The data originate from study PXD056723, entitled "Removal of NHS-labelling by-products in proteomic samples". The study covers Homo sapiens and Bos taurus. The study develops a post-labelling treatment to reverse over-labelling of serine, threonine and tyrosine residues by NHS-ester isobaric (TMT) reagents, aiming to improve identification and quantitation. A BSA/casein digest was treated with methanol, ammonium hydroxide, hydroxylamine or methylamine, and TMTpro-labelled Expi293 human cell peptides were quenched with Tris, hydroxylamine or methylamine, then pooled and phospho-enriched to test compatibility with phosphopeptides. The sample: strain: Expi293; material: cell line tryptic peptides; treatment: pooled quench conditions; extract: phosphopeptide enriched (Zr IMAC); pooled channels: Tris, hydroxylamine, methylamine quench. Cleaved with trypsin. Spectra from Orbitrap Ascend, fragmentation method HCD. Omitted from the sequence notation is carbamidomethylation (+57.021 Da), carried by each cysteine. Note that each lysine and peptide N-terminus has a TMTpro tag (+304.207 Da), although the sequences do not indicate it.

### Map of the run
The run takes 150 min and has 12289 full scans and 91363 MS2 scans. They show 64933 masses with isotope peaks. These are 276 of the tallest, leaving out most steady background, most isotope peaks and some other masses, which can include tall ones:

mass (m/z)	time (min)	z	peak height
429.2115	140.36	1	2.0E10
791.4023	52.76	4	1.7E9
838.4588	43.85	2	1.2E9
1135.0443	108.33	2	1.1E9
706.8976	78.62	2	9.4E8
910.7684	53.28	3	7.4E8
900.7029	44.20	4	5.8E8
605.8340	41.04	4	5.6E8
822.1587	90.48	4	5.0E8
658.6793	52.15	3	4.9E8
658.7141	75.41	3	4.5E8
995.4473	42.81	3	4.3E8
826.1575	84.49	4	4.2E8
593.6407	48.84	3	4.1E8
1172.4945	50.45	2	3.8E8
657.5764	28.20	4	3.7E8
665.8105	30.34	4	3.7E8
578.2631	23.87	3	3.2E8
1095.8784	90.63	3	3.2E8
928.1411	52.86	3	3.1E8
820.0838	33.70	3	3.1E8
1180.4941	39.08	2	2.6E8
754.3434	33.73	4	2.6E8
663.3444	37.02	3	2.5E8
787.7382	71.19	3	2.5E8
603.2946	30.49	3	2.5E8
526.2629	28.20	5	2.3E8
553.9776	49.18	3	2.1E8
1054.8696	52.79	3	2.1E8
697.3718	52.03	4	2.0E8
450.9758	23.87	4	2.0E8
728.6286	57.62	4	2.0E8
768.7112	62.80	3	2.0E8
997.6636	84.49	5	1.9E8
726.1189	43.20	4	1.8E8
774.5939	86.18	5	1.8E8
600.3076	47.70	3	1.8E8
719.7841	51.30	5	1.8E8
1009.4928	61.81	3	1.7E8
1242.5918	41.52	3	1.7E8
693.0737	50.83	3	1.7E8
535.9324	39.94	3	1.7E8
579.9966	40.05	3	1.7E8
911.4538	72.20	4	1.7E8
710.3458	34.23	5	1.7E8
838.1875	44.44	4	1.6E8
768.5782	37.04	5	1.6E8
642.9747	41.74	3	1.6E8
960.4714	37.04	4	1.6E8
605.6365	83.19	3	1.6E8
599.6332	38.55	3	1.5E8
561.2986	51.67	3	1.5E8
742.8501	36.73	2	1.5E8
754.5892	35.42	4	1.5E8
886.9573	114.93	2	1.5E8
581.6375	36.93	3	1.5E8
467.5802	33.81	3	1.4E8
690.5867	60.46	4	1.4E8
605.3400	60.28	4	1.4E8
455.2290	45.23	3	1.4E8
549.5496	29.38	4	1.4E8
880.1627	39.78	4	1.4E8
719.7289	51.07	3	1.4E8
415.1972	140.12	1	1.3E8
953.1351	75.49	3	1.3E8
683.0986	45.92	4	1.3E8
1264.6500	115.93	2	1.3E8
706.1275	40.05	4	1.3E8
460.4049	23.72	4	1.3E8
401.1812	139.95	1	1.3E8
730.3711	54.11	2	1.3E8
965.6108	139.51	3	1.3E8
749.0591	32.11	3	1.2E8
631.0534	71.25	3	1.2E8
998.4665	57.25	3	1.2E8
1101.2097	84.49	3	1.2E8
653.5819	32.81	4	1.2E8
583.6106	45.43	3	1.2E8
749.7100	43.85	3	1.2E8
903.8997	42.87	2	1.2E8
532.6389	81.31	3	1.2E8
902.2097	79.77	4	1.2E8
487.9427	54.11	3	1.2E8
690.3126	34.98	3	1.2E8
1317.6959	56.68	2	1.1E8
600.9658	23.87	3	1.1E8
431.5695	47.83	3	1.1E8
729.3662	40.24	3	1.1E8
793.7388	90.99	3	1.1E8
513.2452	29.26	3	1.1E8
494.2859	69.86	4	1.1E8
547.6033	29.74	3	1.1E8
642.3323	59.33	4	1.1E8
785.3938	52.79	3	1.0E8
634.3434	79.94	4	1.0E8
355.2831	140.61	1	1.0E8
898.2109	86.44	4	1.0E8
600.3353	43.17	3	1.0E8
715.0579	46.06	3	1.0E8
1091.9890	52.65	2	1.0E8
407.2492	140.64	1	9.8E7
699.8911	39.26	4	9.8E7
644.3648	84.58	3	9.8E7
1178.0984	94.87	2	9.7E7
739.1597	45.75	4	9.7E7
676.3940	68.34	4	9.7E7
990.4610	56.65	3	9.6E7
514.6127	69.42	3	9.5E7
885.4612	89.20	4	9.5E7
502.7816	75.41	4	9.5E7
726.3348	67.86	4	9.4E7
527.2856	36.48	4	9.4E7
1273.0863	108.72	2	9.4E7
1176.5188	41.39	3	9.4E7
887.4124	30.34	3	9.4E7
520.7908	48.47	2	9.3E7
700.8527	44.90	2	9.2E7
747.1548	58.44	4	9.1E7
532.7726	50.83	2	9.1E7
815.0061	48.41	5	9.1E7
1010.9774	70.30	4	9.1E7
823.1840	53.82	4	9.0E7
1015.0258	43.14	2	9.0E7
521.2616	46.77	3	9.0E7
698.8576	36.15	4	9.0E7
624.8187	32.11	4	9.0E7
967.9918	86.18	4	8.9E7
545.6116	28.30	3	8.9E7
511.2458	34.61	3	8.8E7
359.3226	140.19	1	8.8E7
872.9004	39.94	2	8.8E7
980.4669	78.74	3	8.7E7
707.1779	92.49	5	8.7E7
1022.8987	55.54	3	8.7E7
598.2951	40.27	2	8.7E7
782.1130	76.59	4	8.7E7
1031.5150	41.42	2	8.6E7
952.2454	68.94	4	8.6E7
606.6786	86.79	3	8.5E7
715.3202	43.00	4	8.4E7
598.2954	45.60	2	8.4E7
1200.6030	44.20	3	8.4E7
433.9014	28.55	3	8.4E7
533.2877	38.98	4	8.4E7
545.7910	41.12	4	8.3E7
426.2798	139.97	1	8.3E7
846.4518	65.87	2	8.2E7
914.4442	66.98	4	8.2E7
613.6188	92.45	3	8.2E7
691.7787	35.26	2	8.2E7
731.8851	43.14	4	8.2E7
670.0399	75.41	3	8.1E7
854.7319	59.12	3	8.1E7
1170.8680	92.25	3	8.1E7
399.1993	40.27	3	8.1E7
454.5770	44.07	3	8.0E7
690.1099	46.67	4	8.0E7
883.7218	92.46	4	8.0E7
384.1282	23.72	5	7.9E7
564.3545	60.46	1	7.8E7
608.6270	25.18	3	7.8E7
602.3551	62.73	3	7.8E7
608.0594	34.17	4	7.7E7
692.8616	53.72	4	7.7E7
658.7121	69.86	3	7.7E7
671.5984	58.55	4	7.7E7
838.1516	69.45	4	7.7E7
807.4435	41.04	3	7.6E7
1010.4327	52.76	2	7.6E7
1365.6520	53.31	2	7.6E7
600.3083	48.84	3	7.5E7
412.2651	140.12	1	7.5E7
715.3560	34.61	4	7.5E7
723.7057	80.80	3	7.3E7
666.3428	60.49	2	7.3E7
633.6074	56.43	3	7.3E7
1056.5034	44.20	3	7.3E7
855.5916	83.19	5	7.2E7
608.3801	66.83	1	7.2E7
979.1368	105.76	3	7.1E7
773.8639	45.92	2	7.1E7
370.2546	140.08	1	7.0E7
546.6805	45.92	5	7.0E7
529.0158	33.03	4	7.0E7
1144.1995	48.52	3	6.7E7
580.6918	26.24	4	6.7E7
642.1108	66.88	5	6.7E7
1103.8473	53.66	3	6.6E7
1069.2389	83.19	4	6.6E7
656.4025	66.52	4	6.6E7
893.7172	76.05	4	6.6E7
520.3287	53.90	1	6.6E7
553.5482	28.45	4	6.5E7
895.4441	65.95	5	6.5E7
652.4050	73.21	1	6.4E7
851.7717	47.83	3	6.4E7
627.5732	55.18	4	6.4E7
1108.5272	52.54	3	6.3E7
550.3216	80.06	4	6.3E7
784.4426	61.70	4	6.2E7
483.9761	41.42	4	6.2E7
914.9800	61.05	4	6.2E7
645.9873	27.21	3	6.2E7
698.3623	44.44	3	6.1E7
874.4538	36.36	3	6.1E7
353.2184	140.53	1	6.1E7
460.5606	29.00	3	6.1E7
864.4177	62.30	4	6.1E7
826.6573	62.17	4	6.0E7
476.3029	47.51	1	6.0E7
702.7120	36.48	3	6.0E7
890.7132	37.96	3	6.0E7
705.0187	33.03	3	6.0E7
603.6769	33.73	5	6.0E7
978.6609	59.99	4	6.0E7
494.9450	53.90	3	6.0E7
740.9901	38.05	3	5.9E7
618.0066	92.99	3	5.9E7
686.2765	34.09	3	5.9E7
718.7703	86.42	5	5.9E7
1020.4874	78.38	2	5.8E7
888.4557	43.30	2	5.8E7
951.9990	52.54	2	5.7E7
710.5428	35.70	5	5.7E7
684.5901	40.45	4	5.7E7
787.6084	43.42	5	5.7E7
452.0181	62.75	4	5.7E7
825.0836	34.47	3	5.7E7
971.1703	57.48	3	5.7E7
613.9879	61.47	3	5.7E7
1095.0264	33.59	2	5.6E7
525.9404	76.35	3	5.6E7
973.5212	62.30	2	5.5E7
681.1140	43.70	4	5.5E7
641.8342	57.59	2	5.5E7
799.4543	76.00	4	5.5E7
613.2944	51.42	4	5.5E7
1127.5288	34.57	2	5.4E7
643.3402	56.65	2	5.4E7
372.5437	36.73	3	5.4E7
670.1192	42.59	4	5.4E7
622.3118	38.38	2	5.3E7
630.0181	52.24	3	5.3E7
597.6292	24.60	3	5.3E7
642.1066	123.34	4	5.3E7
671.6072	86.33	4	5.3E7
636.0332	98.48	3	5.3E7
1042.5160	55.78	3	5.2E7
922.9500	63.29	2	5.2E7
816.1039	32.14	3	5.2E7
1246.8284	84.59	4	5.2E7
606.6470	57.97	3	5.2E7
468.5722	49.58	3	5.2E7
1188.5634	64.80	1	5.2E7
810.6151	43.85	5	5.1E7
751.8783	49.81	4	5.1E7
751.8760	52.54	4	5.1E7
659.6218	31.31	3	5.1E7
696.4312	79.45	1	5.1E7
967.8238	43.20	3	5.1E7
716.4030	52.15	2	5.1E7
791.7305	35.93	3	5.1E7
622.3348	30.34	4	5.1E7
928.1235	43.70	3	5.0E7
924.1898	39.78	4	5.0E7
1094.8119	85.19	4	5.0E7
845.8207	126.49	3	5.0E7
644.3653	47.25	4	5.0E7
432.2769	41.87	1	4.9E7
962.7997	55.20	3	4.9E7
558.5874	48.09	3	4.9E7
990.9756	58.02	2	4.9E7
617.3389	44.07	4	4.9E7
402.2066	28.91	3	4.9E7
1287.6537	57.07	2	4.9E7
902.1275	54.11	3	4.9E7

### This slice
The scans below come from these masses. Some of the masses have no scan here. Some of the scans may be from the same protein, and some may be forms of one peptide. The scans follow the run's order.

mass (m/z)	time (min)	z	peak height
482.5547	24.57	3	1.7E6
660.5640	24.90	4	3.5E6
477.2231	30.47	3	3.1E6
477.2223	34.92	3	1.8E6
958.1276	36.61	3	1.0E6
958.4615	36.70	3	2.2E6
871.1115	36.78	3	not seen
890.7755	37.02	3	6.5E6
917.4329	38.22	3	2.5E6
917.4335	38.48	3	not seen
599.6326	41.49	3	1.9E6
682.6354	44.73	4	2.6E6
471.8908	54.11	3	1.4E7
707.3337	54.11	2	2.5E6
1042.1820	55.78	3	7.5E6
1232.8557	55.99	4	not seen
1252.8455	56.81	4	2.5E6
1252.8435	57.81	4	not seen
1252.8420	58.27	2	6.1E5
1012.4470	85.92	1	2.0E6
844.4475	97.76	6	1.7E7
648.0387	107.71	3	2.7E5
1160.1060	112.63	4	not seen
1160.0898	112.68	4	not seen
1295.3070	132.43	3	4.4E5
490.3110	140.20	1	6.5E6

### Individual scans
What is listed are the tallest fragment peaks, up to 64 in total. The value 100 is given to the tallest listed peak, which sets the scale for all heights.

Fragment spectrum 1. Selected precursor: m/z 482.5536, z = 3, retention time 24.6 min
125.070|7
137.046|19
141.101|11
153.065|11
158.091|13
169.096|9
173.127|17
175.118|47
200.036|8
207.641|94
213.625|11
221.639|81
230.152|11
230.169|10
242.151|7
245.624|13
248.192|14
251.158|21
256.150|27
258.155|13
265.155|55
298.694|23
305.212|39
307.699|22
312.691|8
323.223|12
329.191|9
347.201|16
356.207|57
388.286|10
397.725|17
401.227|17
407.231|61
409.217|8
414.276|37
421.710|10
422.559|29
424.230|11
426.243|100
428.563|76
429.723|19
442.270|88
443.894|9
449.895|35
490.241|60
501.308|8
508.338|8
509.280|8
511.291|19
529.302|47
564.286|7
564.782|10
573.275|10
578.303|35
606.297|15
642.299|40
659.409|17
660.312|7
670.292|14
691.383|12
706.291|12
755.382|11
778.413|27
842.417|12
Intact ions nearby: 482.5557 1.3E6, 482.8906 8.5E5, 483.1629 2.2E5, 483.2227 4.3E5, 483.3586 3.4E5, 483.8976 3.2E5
Best match: HSIS(ph)M(ox)PAM(ox)R
ID confidence: fairly confident, 95%
Protein: Isoform 4 of Tumor protein D52 (TPD52, P55327-4) (or a close relative)
Ion assignments: 141.101 internal PA-CO, 153.065 y2-NH3++, 158.091 y1-NH3, 169.096 internal PA, 175.118 y1, 213.625 y4-CH4SO++, 221.639 b1++, 245.624 y4++, 256.150 b2-H2O++, 258.155 y2-CH4SO, 265.155 b2++, 305.212 intact tag, 312.691 b3-H2O++, 329.191 y3-CH4SO, 356.207 b4-H3PO4++, 414.276 a1, 426.243 y4-CH4SO, 429.723 b5-H3PO4++, 442.270 b1, 449.895 p-H3PO4+++, 490.241 y4, 501.308 a2, 511.291 b2-H2O, 529.302 b2, 573.275 y5-CH4SO, 706.291 y6-H3PO4

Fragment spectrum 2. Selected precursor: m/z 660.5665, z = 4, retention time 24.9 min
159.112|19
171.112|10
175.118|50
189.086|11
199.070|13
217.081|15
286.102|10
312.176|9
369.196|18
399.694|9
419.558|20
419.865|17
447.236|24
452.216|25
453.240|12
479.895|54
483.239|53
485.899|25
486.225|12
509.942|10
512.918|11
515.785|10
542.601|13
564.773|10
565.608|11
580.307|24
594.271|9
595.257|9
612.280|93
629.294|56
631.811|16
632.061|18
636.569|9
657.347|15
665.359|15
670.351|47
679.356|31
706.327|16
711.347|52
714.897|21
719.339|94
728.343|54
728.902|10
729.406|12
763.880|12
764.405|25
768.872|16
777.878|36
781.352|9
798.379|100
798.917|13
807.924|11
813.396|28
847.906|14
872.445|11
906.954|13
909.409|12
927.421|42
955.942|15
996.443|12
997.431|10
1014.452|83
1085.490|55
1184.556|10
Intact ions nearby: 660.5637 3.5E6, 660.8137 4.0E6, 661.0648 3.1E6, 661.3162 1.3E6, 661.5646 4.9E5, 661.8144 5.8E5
Best match: RNS(ph)RTEEPTVASESVENGHR
ID confidence: leaning, 75%
Lower-ranked matches: RNSRT(ph)EEPTVASESVENGHR - doubtful, 25%
Localization is not certain.
Protein: Nuclear receptor coactivator 6 (NCOA6, Q14686)
Ion assignments, assuming the first: 171.112 internal VA, 175.118 y1, 189.086 internal SE-CO, 199.070 internal SE-H2O, 217.081 internal SE, 312.176 y2, 369.196 y3, 399.694 y7++, 419.865 b7+++, 452.216 b8+++, 483.239 y4, 485.899 b9+++, 515.785 b6-H3PO4++, 542.601 b11+++, 564.773 b6++, 580.307 b7-H3PO4++, 594.271 y5-H2O, 595.257 y5-NH3, 612.280 y5, 629.294 b7++, 679.356 b9-H3PO4++, 711.347 y6, 719.339 b9-H2O++, 728.343 b9++, 764.405 b11-H3PO4++, 768.872 b10-H2O++, 777.878 b10++, 781.352 y7-NH3, 798.379 y7, 807.924 b12-H3PO4++, 813.396 b11++, 847.906 b12-H2O++, 872.445 b13-H3PO4++, 909.409 y8-H2O, 927.421 y8, 955.942 b14-H2O++, 996.443 y9-H2O, 997.431 y9-NH3, 1014.452 y9, 1085.490 y10, 1184.556 y11

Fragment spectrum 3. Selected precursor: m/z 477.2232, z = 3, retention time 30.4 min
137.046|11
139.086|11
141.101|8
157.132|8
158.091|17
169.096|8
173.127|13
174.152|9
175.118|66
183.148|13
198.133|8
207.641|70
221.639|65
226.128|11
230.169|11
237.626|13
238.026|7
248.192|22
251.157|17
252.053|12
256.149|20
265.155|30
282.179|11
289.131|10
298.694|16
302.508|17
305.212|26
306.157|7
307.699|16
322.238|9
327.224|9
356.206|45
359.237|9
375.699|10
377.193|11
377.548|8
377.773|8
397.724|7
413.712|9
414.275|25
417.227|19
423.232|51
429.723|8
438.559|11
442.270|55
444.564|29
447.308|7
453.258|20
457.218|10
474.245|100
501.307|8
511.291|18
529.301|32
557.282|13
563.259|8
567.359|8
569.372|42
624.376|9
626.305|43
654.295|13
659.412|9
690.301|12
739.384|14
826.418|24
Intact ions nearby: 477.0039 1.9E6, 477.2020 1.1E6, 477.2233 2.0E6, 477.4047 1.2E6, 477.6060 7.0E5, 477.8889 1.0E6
Against scan 1, the neutral mass is about 15.99 Da lighter. Recurring here: scan 1's b1, b1++, b2, b2++ and y1. Moved by the same mass, divided by the ion's charge: scan 1's y4 to 474.245, y4++ to 237.626.
Best match: HSIS(ph)M(ox)PAMR
ID confidence: confident, 98%
Protein: Isoform 4 of Tumor protein D52 (TPD52, P55327-4) (or a close relative)
Ion assignments: 141.101 internal PA-CO, 158.091 y1-NH3, 169.096 internal PA, 175.118 y1, 221.639 b1++, 237.626 y4++, 256.149 b2-H2O++, 265.155 b2++, 289.131 y2-NH3, 305.212 intact tag, 306.157 y2, 356.206 b4-H3PO4++, 377.193 y3, 414.275 a1, 429.723 b5-H3PO4++, 442.270 b1, 444.564 p-H3PO4+++, 457.218 y4-NH3, 474.245 y4, 501.307 a2, 511.291 b2-H2O, 529.301 b2, 557.282 y5-CH4SO, 624.376 b3-H2O, 690.301 y6-H3PO4

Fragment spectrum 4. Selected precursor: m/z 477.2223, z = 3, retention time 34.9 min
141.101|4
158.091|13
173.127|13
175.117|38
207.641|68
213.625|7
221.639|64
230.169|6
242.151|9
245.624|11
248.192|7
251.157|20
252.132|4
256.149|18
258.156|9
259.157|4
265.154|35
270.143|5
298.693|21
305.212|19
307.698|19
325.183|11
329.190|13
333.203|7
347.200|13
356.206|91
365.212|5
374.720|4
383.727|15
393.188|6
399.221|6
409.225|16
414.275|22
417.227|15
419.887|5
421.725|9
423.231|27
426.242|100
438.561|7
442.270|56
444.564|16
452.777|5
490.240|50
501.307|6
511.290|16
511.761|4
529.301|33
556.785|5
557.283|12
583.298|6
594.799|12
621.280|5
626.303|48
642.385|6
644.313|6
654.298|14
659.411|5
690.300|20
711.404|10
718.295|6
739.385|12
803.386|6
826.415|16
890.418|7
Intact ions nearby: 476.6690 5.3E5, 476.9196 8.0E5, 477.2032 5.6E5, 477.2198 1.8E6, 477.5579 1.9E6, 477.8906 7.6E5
Same precursor as scan 3, but 4 min later. A modification may sit on another residue here, which would move the fragments between the two sites. Recurring here: scan 3's b1, b1++, b2, b2++ and y1.
Best match: HSIS(ph)MPAM(ox)R
ID confidence: confident, 99%
Protein: Isoform 4 of Tumor protein D52 (TPD52, P55327-4) (or a close relative)
Ion assignments: 158.091 y1-NH3, 175.117 y1, 213.625 y4-CH4SO++, 221.639 b1++, 245.624 y4++, 256.149 b2-H2O++, 258.156 y2-CH4SO, 265.154 b2++, 305.212 intact tag, 329.190 y3-CH4SO, 356.206 b4-H3PO4++, 393.188 y3, 414.275 a1, 421.725 b5-H3PO4++, 426.242 y4-CH4SO, 442.270 b1, 444.564 p-H3PO4+++, 490.240 y4, 501.307 a2, 511.290 b2-H2O, 529.301 b2, 557.283 y5-CH4SO, 621.280 y5, 642.385 b3, 690.300 y6-H3PO4, 711.404 b4-H3PO4, 803.386 y7-H3PO4, 890.418 y8-H3PO4

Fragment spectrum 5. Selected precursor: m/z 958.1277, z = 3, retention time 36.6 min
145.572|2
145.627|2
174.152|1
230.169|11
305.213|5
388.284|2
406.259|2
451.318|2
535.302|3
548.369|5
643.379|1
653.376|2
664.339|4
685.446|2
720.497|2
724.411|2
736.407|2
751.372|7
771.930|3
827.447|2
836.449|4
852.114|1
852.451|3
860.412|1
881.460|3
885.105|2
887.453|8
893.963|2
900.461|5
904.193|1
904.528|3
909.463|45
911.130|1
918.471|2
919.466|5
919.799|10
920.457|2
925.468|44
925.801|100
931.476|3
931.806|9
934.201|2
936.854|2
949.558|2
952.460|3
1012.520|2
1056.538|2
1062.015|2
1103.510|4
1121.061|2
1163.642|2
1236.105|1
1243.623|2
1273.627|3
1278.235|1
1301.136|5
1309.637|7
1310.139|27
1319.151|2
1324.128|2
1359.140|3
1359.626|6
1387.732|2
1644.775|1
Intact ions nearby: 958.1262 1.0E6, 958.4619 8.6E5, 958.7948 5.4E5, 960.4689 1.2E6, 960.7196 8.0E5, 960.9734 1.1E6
Best match: TEESPAS(ph)DEAGEKEAKSD
ID confidence: confident, 99%
Protein: Non-histone chromosomal protein HMG-14 (HMGN1, P05114)
Ion assignments: 305.213 intact tag, 406.259 b1, 535.302 b2, 643.379 y6++, 653.376 y3, 664.339 b3, 724.411 y4, 736.407 y8++, 751.372 b4, 771.930 y9++, 827.447 y10-H2O++, 836.449 y10++, 893.963 y11++, 919.466 b6, 925.468 p-H3PO4+++, 925.801 p-H3PO4+++ isotope, 952.460 p-NH3+++, 1012.520 y14-H3PO4++, 1103.510 b8-H3PO4

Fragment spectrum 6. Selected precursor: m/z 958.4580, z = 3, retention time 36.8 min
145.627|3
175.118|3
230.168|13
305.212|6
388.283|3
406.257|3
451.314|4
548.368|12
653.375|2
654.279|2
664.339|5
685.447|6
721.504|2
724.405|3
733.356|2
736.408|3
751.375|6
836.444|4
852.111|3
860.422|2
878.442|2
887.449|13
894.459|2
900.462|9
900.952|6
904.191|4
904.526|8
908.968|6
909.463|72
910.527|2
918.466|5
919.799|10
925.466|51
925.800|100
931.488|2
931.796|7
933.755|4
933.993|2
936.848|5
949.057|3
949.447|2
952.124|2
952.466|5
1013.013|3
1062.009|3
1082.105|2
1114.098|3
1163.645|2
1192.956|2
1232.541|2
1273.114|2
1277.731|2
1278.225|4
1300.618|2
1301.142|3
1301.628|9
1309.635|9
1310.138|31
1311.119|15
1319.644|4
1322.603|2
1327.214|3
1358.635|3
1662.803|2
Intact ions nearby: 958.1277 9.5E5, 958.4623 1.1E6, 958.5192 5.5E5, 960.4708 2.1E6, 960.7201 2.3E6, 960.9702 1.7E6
Best match: TEESPAS(ph)DEAGEKEAKSD selected as M+1
ID confidence: leaning, 75%
Lower-ranked matches: TEES(ph)PASDEAGEKEAKSD selected as M+1 - doubtful, 15%
Localization is not certain.
Protein: Non-histone chromosomal protein HMG-14 (HMGN1, P05114)
Ion assignments, assuming the first: 305.212 intact tag, 406.257 b1, 653.375 y3, 664.339 b3, 724.405 y4, 733.356 b4-H2O, 736.408 y8++, 751.375 b4, 836.444 y10++, 925.466 p-H3PO4+++, 925.800 p-H3PO4+++ isotope, 952.124 p-H2O+++, 952.466 p-H2O+++ isotope, 1232.541 b9-H3PO4

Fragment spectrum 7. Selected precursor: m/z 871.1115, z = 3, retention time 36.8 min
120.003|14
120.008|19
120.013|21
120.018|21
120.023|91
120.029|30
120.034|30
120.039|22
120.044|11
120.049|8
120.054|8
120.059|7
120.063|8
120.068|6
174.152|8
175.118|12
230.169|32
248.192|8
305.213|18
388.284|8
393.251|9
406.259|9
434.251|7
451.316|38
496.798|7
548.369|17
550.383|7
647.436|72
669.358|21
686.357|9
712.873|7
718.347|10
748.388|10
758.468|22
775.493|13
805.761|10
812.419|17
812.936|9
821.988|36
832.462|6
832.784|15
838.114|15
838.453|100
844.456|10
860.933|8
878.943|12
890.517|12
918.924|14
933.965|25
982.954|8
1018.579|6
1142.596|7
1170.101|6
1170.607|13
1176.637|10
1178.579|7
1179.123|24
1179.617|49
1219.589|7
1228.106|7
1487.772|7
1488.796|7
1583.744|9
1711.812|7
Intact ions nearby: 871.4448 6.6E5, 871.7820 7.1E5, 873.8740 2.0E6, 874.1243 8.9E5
Best match: EKGS(ph)ETDSAQDQPVK
ID confidence: fairly confident, 95%
Protein: Glycylpeptide N-tetradecanoyltransferase 1 (NMT1, P30419)
Ion assignments: 305.213 intact tag, 406.259 a1, 434.251 b1, 451.316 y1, 496.798 b4-H3PO4++, 550.383 y2, 647.436 y3, 669.358 b7-H3PO4++, 712.873 b8-H3PO4++, 718.347 b7++, 748.388 b9-H3PO4++, 758.468 y4-NH3, 775.493 y4, 812.419 b10-H3PO4++, 838.453 p-H3PO4+++, 890.517 y5, 918.924 b11++, 933.965 b12-H3PO4++, 982.954 b12++, 1018.579 y6, 1176.637 y8

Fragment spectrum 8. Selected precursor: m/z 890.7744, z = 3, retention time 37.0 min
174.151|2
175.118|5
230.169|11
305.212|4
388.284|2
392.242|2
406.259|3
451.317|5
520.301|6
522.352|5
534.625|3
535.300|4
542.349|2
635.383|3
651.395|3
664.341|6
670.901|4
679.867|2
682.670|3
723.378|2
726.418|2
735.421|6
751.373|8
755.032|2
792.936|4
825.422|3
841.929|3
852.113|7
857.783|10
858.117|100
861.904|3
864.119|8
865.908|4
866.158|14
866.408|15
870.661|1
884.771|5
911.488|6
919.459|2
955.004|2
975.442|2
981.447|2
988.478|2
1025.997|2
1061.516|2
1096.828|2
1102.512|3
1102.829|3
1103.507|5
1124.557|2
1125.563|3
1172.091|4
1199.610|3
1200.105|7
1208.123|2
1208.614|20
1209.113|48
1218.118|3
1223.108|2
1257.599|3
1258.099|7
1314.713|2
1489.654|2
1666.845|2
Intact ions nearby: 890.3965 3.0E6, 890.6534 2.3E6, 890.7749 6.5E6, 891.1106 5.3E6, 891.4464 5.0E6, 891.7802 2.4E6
Compared with scan 5, this peptide measures about 202.06 Da lighter. Recurring here: that scan's b1, b2, b3, b4 and b6. Shifted by that mass, divided by the ion's charge: scan 5's y3 to 451.317 (y1 here), y4 to 522.352 (y2 here), y6++ to 542.349 (y4++ here), y8++ to 635.383 (y6++ here), y9++ to 670.901 (y7++ here).
Best match: TEESPAS(ph)DEAGEKEAK
ID confidence: confident, 99%
Protein: Non-histone chromosomal protein HMG-14 (HMGN1, P05114)
Ion assignments: 305.212 intact tag, 406.259 b1, 451.317 y1, 522.352 y2, 535.300 b2, 542.349 y4++, 635.383 y6++, 651.395 y3, 664.341 b3, 670.901 y7++, 723.378 a4, 726.418 y8-H2O++, 735.421 y8++, 751.373 b4, 792.936 y9++, 858.117 p-H3PO4+++, 884.771 p-H2O+++, 911.488 y12-H3PO4++, 919.459 b6, 955.004 y13-H3PO4++, 988.478 b7-H3PO4, 1025.997 b14-H3PO4++, 1061.516 b15-H3PO4++, 1103.507 b8-H3PO4, 1489.654 b12-H3PO4

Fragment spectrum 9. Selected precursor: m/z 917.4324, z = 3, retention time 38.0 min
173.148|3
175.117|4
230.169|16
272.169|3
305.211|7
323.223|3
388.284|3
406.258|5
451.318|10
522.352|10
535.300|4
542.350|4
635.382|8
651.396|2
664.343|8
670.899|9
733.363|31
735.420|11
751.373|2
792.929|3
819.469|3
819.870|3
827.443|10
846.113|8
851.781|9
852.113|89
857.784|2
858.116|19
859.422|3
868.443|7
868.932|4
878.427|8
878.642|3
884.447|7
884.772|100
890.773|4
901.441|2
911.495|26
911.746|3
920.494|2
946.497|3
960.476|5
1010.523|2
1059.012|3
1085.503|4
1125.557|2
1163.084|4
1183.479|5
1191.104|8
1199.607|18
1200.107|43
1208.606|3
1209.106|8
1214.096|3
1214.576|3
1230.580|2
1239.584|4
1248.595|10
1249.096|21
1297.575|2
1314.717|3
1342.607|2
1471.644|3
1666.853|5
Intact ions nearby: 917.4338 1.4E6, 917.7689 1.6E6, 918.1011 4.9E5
Relative to scan 8, this peptide measures about 79.97 Da heavier. Shared peaks include that scan's y1, y2, y3, y4++, y6++, y7++, y8++ and y9++.
Best match: TEES(ph)PAS(ph)DEAGEKEAK
ID confidence: confident, 99%
Protein: Non-histone chromosomal protein HMG-14 (HMGN1, P05114)
Ion assignments: 305.211 intact tag, 406.258 b1, 451.318 y1, 522.352 y2, 535.300 b2, 542.350 y4++, 635.382 y6++, 651.396 y3, 664.343 b3, 670.899 y7++, 733.363 b4-H3PO4, 735.420 y8++, 792.929 y9++, 827.443 y10-H3PO4++, 884.772 p-H3PO4+++, 911.495 y12-H3PO4++, 960.476 y12++, 1183.479 b8-H3PO4

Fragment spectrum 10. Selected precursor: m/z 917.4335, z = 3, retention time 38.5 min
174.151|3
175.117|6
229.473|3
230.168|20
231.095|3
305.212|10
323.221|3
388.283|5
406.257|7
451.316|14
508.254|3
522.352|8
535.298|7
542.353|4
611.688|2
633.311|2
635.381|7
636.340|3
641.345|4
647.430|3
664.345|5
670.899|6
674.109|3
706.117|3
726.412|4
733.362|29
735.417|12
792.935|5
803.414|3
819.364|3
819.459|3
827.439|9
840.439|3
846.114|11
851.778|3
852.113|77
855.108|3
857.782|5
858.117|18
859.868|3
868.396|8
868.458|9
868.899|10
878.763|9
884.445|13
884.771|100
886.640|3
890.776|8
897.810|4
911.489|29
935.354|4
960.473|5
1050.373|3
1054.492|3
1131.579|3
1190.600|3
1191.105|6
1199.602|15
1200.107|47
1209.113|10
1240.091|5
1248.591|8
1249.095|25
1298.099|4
Same precursor as scan 9 and at about the same time. Shared peaks include that scan's y1, y2, y4++, y6++, y7++, y8++, y9++ and y12++.
Best match: TEES(ph)PAS(ph)DEAGEKEAK
ID confidence: confident, 99%
Protein: Non-histone chromosomal protein HMG-14 (HMGN1, P05114)
Ion assignments: 305.212 intact tag, 406.257 b1, 451.316 y1, 522.352 y2, 535.298 b2, 542.353 y4++, 635.381 y6++, 636.340 a3, 664.345 b3, 670.899 y7++, 726.412 y8-H2O++, 733.362 b4-H3PO4, 735.417 y8++, 792.935 y9++, 827.439 y10-H3PO4++, 884.771 p-H3PO4+++, 911.489 y12-H3PO4++, 960.473 y12++

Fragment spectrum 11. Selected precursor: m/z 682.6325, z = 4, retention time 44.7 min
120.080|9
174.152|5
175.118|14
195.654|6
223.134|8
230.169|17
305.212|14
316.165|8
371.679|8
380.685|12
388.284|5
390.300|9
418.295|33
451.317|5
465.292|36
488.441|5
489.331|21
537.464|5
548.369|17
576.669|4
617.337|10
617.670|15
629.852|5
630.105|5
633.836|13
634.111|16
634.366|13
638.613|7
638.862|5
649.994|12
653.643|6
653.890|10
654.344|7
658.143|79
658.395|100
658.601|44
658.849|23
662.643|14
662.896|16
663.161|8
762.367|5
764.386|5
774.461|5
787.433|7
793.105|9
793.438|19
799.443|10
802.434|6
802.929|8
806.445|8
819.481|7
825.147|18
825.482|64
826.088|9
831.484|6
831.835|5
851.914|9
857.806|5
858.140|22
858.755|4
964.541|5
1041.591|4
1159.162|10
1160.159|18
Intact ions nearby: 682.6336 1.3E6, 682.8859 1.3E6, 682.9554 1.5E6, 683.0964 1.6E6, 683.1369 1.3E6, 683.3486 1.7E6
Best match: KVSS(ph)AEGAAKEEPK
ID confidence: tentative, 50%
Lower-ranked matches: KVS(ph)SAEGAAKEEPK - tentative, 40%
Localization is not certain.
Protein: Non-histone chromosomal protein HMG-14 (HMGN1, P05114)
Ion assignments, assuming the first: 305.212 intact tag, 451.317 y1, 548.369 y2, 658.143 p-H3PO4++++, 658.395 p-H3PO4++++ isotope, 806.445 y4, 819.481 y10++, 1041.591 b12-H3PO4++

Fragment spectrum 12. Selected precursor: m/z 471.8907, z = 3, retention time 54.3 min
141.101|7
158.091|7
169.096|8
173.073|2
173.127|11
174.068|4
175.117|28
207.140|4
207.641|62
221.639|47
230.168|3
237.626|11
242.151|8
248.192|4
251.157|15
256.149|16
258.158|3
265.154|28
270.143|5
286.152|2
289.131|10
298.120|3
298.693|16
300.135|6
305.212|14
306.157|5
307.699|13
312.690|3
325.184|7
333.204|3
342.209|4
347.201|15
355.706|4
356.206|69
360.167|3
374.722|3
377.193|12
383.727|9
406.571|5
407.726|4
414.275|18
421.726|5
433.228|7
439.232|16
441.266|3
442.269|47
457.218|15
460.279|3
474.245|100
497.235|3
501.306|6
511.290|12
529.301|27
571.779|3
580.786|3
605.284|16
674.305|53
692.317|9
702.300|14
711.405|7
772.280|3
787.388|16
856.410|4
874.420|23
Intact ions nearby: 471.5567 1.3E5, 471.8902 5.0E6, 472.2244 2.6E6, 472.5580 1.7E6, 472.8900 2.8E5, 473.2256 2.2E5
Relative to scan 4, the neutral mass is about 15.99 Da lighter. Shared peaks include that scan's b1, b1++, b2, b2++ and y1. Shifted by that mass, divided by the ion's charge: scan 4's y3 to 377.193, y4 to 474.245, y4++ to 237.626, y5 to 605.284.
Best match: HSIS(ph)MPAMR
ID confidence: confident, 99%
Protein: Isoform 4 of Tumor protein D52 (TPD52, P55327-4) (or a close relative)
Ion assignments: 141.101 internal PA-CO, 158.091 y1-NH3, 169.096 internal PA, 175.117 y1, 221.639 b1++, 237.626 y4++, 256.149 b2-H2O++, 265.154 b2++, 289.131 y2-NH3, 300.135 internal MPA, 305.212 intact tag, 306.157 y2, 312.690 b3-H2O++, 356.206 b4-H3PO4++, 360.167 y3-NH3, 377.193 y3, 414.275 a1, 421.726 b5-H3PO4++, 439.232 p-H3PO4+++, 442.269 b1, 457.218 y4-NH3, 474.245 y4, 501.306 a2, 511.290 b2-H2O, 529.301 b2, 605.284 y5, 674.305 y6-H3PO4, 711.405 b4-H3PO4, 772.280 y6, 787.388 y7-H3PO4, 874.420 y8-H3PO4

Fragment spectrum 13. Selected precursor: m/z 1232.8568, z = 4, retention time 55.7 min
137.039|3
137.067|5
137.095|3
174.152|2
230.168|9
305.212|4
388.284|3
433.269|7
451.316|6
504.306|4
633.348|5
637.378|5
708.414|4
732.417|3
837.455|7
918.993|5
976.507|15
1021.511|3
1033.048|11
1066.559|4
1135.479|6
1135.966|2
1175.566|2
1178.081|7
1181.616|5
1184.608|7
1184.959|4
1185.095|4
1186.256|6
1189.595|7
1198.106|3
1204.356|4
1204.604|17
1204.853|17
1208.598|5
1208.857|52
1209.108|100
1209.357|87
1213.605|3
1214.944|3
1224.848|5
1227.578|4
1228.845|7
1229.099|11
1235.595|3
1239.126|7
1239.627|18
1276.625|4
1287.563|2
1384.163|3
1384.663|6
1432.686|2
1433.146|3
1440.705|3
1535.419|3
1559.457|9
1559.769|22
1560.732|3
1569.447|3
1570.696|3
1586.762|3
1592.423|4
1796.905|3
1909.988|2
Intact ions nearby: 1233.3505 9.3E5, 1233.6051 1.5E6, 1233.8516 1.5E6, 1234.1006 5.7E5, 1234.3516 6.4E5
Best match: QAEVANQETKEDLPAENGETKTEESPAS(ph)DEAGEK
ID confidence: fairly confident, 90%
Lower-ranked matches: QAEVANQETKEDLPAENGETKTEES(ph)PASDEAGEK - doubtful, 5%
Localization is not certain.
Protein: Non-histone chromosomal protein HMG-14 (HMGN1, P05114)
Ion assignments, assuming the first: 305.212 intact tag, 433.269 b1, 451.316 y1, 504.306 b2, 633.348 b3, 637.378 y3, 708.414 y4, 732.417 b4, 837.455 y5, 918.993 b11++, 976.507 b12++, 1021.511 y7-H3PO4, 1033.048 b13++, 1178.081 y17-H3PO4++, 1181.616 b16++, 1189.595 y9-H3PO4, 1276.625 y10-H3PO4, 1287.563 y9

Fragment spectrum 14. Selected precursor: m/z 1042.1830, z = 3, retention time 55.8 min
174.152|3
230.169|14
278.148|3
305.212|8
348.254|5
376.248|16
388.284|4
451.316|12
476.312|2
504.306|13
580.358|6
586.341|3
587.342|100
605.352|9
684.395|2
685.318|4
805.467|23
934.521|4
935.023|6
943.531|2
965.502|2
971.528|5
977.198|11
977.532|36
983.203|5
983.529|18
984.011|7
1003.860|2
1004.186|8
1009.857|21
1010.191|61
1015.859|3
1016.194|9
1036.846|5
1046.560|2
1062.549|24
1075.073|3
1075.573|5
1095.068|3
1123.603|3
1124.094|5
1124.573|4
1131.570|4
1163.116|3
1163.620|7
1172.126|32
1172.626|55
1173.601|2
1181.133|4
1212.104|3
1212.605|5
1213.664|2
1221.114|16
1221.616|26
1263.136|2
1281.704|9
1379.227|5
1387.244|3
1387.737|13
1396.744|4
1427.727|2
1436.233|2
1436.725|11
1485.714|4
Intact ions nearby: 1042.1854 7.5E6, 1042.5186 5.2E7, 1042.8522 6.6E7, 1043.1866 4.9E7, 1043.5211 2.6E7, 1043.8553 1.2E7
Best match: no peptide assigned

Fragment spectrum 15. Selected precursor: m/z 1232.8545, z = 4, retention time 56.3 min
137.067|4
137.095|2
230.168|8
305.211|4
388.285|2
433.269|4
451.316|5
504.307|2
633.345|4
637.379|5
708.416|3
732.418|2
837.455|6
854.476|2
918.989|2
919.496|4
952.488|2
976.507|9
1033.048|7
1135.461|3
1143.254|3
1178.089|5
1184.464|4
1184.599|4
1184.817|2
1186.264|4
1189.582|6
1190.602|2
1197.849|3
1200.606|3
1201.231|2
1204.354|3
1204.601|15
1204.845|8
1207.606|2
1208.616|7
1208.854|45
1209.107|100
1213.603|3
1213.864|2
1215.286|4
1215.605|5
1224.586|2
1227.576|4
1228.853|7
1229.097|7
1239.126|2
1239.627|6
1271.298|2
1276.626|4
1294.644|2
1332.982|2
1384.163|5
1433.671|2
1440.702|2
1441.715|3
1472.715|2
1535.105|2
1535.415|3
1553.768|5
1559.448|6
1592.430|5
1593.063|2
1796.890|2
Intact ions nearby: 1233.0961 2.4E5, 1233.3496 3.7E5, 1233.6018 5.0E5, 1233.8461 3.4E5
Same precursor as scan 13. A modification may sit on another residue here, which would move the fragments between the two sites. Shared peaks include that scan's b4, b11++, b12++, b13++, y1, y3, y4 and y5.
Best match: QAEVANQETKEDLPAENGETKTEES(ph)PASDEAGEK
ID confidence: leaning, 75%
Lower-ranked matches: QAEVANQETKEDLPAENGETKT(ph)EESPASDEAGEK - doubtful, 10%; QAEVANQETKEDLPAENGET(ph)KTEESPASDEAGEK - doubtful, 10%; QAEVANQETKEDLPAENGETKTEESPAS(ph)DEAGEK - doubtful, 5%
Localization is not certain.
Protein: Non-histone chromosomal protein HMG-14 (HMGN1, P05114)
Ion assignments, assuming the first: 305.211 intact tag, 433.269 b1, 451.316 y1, 504.307 b2, 633.345 b3, 637.379 y3, 708.416 y4, 732.418 b4, 837.455 y5, 854.476 b10++, 918.989 b11++, 919.496 b11++ isotope, 952.488 y6, 976.507 b12++, 1033.048 b13++, 1178.089 y17-H3PO4++, 1189.582 y9-H2O, 1207.606 y9, 1276.626 y10-H3PO4

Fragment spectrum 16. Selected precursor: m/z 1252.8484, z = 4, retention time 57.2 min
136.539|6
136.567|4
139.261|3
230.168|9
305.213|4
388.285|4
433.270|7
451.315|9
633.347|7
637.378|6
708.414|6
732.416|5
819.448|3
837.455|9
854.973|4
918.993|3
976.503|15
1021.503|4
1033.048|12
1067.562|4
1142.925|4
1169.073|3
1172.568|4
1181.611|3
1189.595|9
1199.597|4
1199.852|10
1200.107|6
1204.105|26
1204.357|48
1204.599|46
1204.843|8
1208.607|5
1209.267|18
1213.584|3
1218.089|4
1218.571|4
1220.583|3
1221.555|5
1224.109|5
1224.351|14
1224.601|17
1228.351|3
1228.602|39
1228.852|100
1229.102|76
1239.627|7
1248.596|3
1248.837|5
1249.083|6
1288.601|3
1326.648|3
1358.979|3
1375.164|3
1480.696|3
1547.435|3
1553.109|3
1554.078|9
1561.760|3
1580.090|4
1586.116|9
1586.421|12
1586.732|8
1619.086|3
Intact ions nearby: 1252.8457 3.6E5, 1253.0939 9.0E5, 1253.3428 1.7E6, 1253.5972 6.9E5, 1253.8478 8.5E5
Relative to scan 13, this peptide measures about 79.97 Da heavier. Shared peaks include scan 13's b11++, b12++, b13++, b16++, y1, y3, y4 and y5.
Best match: QAEVANQETKEDLPAENGETKTEES(ph)PAS(ph)DEAGEK
ID confidence: leaning, 75%
Lower-ranked matches: QAEVANQETKEDLPAENGETKT(ph)EESPAS(ph)DEAGEK - doubtful, 5%; QAEVANQETKEDLPAENGET(ph)KTEESPAS(ph)DEAGEK - doubtful, 5%; other - doubtful, 15%
Localization is not certain.
Protein: Non-histone chromosomal protein HMG-14 (HMGN1, P05114)
Ion assignments, assuming the first: 305.213 intact tag, 433.270 b1, 451.315 y1, 633.347 b3, 637.378 y3, 708.414 y4, 732.416 b4, 819.448 y5-H2O, 837.455 y5, 918.993 b11++, 976.503 b12++, 1021.503 y7-H3PO4, 1033.048 b13++, 1181.611 b16++, 1189.595 y9-H3PO4, 1228.351 p-H3PO4++++, 1248.596 p-NH3++++, 1248.837 p-NH3++++ isotope, 1249.083 p-NH3++++ 2nd isotope

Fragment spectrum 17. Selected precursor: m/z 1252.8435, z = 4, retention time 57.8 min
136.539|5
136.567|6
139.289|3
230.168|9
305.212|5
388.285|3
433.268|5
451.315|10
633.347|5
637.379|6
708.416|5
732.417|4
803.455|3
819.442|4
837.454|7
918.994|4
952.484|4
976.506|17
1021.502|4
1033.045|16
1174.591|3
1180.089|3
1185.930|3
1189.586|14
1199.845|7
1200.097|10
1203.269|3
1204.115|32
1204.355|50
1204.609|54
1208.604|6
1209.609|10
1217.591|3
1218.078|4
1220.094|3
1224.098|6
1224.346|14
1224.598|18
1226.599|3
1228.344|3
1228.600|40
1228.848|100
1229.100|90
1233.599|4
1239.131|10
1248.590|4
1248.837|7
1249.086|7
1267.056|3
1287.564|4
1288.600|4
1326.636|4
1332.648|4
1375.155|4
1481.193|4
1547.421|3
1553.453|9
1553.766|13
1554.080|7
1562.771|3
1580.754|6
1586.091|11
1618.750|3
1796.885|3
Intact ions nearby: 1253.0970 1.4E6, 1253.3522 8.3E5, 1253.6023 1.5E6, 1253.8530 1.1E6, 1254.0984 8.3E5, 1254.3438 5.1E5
Against scan 13, the neutral mass is about 79.95 Da heavier. The peaks in common include that scan's b11++, b12++, b13++, y1, y3, y4, y5 and y9.
Best match: QAEVANQETKEDLPAENGETKTEES(ph)PAS(ph)DEAGEK
ID confidence: fairly confident, 85%
Lower-ranked matches: QAEVANQETKEDLPAENGETKT(ph)EESPAS(ph)DEAGEK - doubtful, 5%; QAEVANQETKEDLPAENGET(ph)KTEESPAS(ph)DEAGEK - doubtful, 5%
Localization is not certain.
Protein: Non-histone chromosomal protein HMG-14 (HMGN1, P05114)
Ion assignments, assuming the first: 305.212 intact tag, 433.268 b1, 451.315 y1, 633.347 b3, 637.379 y3, 708.416 y4, 732.417 b4, 803.455 b5, 819.442 y5-H2O, 837.454 y5, 918.994 b11++, 952.484 y6, 976.506 b12++, 1021.502 y7-H3PO4, 1033.045 b13++, 1174.591 b8, 1189.586 y9-H3PO4, 1218.078 y17-H3PO4++, 1228.344 p-H3PO4++++, 1248.590 p-NH3++++, 1248.837 p-NH3++++ isotope, 1249.086 p-NH3++++ 2nd isotope, 1267.056 y17++, 1287.564 y9

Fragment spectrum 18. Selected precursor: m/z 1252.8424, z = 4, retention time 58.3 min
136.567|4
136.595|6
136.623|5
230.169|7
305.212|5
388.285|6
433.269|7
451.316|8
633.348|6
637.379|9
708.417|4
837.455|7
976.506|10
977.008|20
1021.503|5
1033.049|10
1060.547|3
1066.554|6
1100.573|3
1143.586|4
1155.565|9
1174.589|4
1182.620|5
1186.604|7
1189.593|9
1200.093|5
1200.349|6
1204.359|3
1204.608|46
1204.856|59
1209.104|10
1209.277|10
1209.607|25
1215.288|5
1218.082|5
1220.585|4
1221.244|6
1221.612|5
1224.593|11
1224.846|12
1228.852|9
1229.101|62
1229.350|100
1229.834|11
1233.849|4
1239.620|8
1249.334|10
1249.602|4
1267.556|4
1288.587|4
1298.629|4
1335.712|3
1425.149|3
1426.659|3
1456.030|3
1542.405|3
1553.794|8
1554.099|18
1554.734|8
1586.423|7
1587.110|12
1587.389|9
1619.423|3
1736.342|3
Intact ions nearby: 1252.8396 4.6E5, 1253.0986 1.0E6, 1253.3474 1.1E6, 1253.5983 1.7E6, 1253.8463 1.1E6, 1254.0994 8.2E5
The same precursor as scan 17 and at about the same time. Shared peaks include scan 17's b3, b8, b12++, b13++, y1, y3, y4 and y5.
Best match: QAEVANQETKEDLPAENGETKTEES(ph)PAS(ph)DEAGEK
ID confidence: leaning, 75%
Lower-ranked matches: QAEVANQETKEDLPAENGETKT(ph)EESPAS(ph)DEAGEK - doubtful, 5%; QAEVANQETKEDLPAENGET(ph)KTEESPAS(ph)DEAGEK - doubtful, 5%
Localization is not certain.
Protein: Non-histone chromosomal protein HMG-14 (HMGN1, P05114)
Ion assignments, assuming the first: 305.212 intact tag, 433.269 b1, 451.316 y1, 633.348 b3, 637.379 y3, 708.417 y4, 837.455 y5, 976.506 b12++, 977.008 b12++ isotope, 1021.503 y7-H3PO4, 1033.049 b13++, 1174.589 b8, 1189.593 y9-H3PO4

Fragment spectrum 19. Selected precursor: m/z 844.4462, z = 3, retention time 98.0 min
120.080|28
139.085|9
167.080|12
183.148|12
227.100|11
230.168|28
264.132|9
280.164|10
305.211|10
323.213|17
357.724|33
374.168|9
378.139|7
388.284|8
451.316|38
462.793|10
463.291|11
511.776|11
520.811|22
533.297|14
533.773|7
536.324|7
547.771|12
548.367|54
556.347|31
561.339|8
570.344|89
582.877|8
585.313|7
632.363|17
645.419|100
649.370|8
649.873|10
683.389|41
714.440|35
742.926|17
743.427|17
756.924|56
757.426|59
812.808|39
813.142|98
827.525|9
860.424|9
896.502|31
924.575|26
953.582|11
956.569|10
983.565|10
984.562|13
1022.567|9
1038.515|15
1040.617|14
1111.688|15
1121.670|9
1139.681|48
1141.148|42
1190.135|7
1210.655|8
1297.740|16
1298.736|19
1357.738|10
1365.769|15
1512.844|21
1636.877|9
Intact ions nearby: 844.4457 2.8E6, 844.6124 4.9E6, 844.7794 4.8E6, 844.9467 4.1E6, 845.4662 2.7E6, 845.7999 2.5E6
Best match: M(ox)GTPAEQAQGERNVPPPK
ID confidence: fairly confident, 90%
Protein: [F-actin]-monooxygenase MICAL2 (MICAL2, O94851)
Ion assignments: 305.211 intact tag, 323.213 y3++, 451.316 y1, 548.367 y2, 556.347 y7++, 645.419 y3, 649.370 y9++, 649.873 y9++ isotope, 1111.688 y7, 1297.740 y9, 1298.736 y9 isotope

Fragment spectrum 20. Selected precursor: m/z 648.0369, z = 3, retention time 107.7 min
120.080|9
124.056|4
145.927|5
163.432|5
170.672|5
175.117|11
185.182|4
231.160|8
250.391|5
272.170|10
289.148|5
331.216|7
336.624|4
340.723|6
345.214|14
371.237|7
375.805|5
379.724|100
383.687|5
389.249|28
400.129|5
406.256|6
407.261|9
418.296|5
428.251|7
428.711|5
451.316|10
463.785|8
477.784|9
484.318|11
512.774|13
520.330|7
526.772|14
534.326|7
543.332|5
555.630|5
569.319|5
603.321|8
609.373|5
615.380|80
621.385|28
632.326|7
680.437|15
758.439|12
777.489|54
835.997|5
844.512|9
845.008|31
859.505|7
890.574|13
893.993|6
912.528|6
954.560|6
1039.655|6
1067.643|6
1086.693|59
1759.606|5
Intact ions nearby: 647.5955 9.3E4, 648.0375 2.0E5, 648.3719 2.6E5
Best match: RVES(ph)PVLPPVLVPR
ID confidence: confident, 99%
Protein: Mothers against decapentaplegic homolog 5 (SMAD5, Q99717) (or a close relative)
Ion assignments: 175.117 y1, 231.160 b1++, 272.170 y2, 340.723 y6++, 345.214 b3++, 371.237 y3, 379.724 b4-H3PO4++, 389.249 y7++, 407.261 internal PVLP, 428.251 b5-H3PO4++, 428.711 b4++, 477.784 b6-H3PO4++, 484.318 y4, 526.772 b6++, 534.326 b7-H3PO4++, 615.380 p-H3PO4+++, 680.437 y6, 758.439 b4-H3PO4, 777.489 y7, 890.574 y8, 954.560 b6-H3PO4, 1067.643 b7-H3PO4, 1086.693 y10

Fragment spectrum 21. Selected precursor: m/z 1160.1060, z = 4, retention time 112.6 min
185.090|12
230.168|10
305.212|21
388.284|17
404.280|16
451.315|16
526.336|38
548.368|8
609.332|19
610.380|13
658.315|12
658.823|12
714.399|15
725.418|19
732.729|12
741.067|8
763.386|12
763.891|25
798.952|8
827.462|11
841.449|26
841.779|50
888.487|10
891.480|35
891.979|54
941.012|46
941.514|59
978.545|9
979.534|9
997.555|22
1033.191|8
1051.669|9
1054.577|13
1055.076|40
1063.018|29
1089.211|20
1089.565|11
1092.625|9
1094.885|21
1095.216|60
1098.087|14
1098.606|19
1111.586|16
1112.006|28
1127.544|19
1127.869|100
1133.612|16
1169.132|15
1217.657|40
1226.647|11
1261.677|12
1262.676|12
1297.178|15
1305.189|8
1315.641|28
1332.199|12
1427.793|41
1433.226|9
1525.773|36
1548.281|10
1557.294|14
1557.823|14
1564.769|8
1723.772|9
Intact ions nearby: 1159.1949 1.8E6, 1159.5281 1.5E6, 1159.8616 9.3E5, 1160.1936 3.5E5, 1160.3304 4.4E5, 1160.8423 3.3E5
Best match: VGGTKPAGGDFGEVLNSAANASATTTEPLPEKTQES(ph)L
ID confidence: leaning, 65%
Lower-ranked matches: VGGTKPAGGDFGEVLNSAANASATTTEPLPEKT(ph)QESL - doubtful, 20%
Localization is not certain.
Protein: Isoform 4 of Tumor protein D52 (TPD52, P55327-4) (or a close relative)
Ion assignments, assuming the first: 305.212 intact tag, 404.280 b1, 526.336 b5++, 609.332 y8-H3PO4++, 610.380 b7++, 658.315 y8++, 714.399 y10-H3PO4++, 763.386 y10++, 891.480 b13++, 891.979 b13++ isotope, 941.012 b14++, 941.514 b14++ isotope, 997.555 b15++, 1051.669 b5, 1054.577 b16++, 1089.565 b17-NH3++, 1098.087 b17++, 1133.612 b18++, 1169.132 b19++, 1217.657 y8-H3PO4, 1261.677 b21++, 1305.189 b22++, 1315.641 y8, 1332.199 b23-NH3++, 1427.793 y10-H3PO4, 1433.226 b25-NH3++, 1525.773 y10, 1548.281 b27-NH3++

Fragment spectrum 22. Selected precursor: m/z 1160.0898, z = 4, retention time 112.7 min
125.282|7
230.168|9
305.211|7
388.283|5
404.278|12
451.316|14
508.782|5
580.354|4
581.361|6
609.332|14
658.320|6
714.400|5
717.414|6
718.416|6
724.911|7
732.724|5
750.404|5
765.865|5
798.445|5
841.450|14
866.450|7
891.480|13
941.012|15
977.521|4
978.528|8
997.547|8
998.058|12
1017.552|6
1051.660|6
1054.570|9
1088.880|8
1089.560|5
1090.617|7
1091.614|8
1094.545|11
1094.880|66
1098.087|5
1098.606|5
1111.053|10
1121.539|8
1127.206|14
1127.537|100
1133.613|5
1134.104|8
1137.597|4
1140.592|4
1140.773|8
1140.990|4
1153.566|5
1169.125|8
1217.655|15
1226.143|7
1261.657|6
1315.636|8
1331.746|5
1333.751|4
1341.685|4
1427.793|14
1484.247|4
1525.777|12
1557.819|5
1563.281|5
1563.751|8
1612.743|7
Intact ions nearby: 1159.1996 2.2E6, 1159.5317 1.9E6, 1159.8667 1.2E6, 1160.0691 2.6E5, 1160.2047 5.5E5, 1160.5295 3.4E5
Best match: VGGTKPAGGDFGEVLNSAANASATTTEPLPEKTQES(ph)L
ID confidence: leaning, 65%
Lower-ranked matches: VGGTKPAGGDFGEVLNSAANASATTTEPLPEKT(ph)QESL - doubtful, 20%
Localization is not certain.
Protein: Isoform 4 of Tumor protein D52 (TPD52, P55327-4) (or a close relative)
Ion assignments, assuming the first: 305.211 intact tag, 404.278 b1, 609.332 y8-H3PO4++, 658.320 y8++, 714.400 y10-H3PO4++, 724.911 b10++, 798.445 b11++, 891.480 b13++, 941.012 b14++, 997.547 b15++, 998.058 b15++ isotope, 1051.660 b5, 1054.570 b16++, 1089.560 b17-NH3++, 1098.087 b17++, 1133.613 b18++, 1169.125 b19++, 1217.655 y8-H3PO4, 1226.143 b20++, 1261.657 b21++, 1315.636 y8, 1427.793 y10-H3PO4, 1525.777 y10

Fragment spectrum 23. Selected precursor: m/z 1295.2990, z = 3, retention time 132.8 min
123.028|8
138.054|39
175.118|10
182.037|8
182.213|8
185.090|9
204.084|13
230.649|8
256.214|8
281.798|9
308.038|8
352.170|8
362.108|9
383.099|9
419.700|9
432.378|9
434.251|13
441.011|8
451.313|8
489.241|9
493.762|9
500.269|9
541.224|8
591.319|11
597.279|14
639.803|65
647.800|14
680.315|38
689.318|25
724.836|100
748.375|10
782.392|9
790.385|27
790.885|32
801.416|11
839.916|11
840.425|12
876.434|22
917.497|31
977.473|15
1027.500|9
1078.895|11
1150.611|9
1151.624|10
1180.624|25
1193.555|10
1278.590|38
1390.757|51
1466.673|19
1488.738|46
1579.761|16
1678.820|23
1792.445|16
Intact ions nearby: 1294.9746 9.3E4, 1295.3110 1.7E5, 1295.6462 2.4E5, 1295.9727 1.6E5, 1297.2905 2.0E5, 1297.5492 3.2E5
Best match: unidentified

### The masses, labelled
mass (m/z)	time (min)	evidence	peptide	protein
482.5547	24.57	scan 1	HSIS(ph)M(ox)PAM(ox)R	TPD52 (or a close relative)
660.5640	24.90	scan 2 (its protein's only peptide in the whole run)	RNS(ph)RTEEPTVASESVENGHR (site uncertain)	NCOA6 (rests on one peptide)
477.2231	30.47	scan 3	HSIS(ph)M(ox)PAMR	TPD52 (or a close relative)
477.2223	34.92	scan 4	HSIS(ph)MPAM(ox)R	TPD52 (or a close relative)
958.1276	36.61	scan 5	TEESPAS(ph)DEAGEKEAKSD	HMGN1
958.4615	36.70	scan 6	TEESPAS(ph)DEAGEKEAKSD selected as M+1 (site uncertain)	HMGN1
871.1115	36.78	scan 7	EKGS(ph)ETDSAQDQPVK	NMT1
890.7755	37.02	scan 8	TEESPAS(ph)DEAGEKEAK	HMGN1
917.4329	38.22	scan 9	TEES(ph)PAS(ph)DEAGEKEAK	HMGN1
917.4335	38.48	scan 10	TEES(ph)PAS(ph)DEAGEKEAK	HMGN1
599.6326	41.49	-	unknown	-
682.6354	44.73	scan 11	KVSS(ph)AEGAAKEEPK (site uncertain)	HMGN1
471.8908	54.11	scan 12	HSIS(ph)MPAMR	TPD52 (or a close relative)
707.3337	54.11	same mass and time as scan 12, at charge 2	HSIS(ph)MPAMR	TPD52 (or a close relative)
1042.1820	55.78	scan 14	unknown	-
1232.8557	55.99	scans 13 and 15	QAEVANQETKEDLPAENGETKTEESPAS(ph)DEAGEK (site uncertain)	HMGN1
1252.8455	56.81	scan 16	QAEVANQETKEDLPAENGETKTEES(ph)PAS(ph)DEAGEK (site uncertain)	HMGN1
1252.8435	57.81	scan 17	QAEVANQETKEDLPAENGETKTEES(ph)PAS(ph)DEAGEK (site uncertain)	HMGN1
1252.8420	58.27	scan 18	QAEVANQETKEDLPAENGETKTEES(ph)PAS(ph)DEAGEK (site uncertain)	HMGN1
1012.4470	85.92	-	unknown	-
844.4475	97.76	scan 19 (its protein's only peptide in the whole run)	M(ox)GTPAEQAQGERNVPPPK	MICAL2 (rests on one peptide)
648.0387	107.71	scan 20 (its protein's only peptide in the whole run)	RVES(ph)PVLPPVLVPR	SMAD5 (or a close relative) (rests on one peptide)
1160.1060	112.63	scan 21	VGGTKPAGGDFGEVLNSAANASATTTEPLPEKTQES(ph)L (site uncertain)	TPD52 (or a close relative)
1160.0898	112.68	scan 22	VGGTKPAGGDFGEVLNSAANASATTTEPLPEKTQES(ph)L (site uncertain)	TPD52 (or a close relative)
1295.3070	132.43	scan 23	unknown	-
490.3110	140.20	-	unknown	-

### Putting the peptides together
- Scans 1, 3, 4, 12, 21 and 22: 2 peptides of Isoform 4 of Tumor protein D52 (TPD52, P55327-4). These scans cover residues 144-152 and 171-207 of its 207 residues. Each could also come from a close relative.
- Scans 5, 6, 8, 9, 10, 11, 13, 15, 16, 17 and 18: 4 peptides of Non-histone chromosomal protein HMG-14 (HMGN1, P05114). These scans cover residues 5-18 and 62-100 of its 100 residues.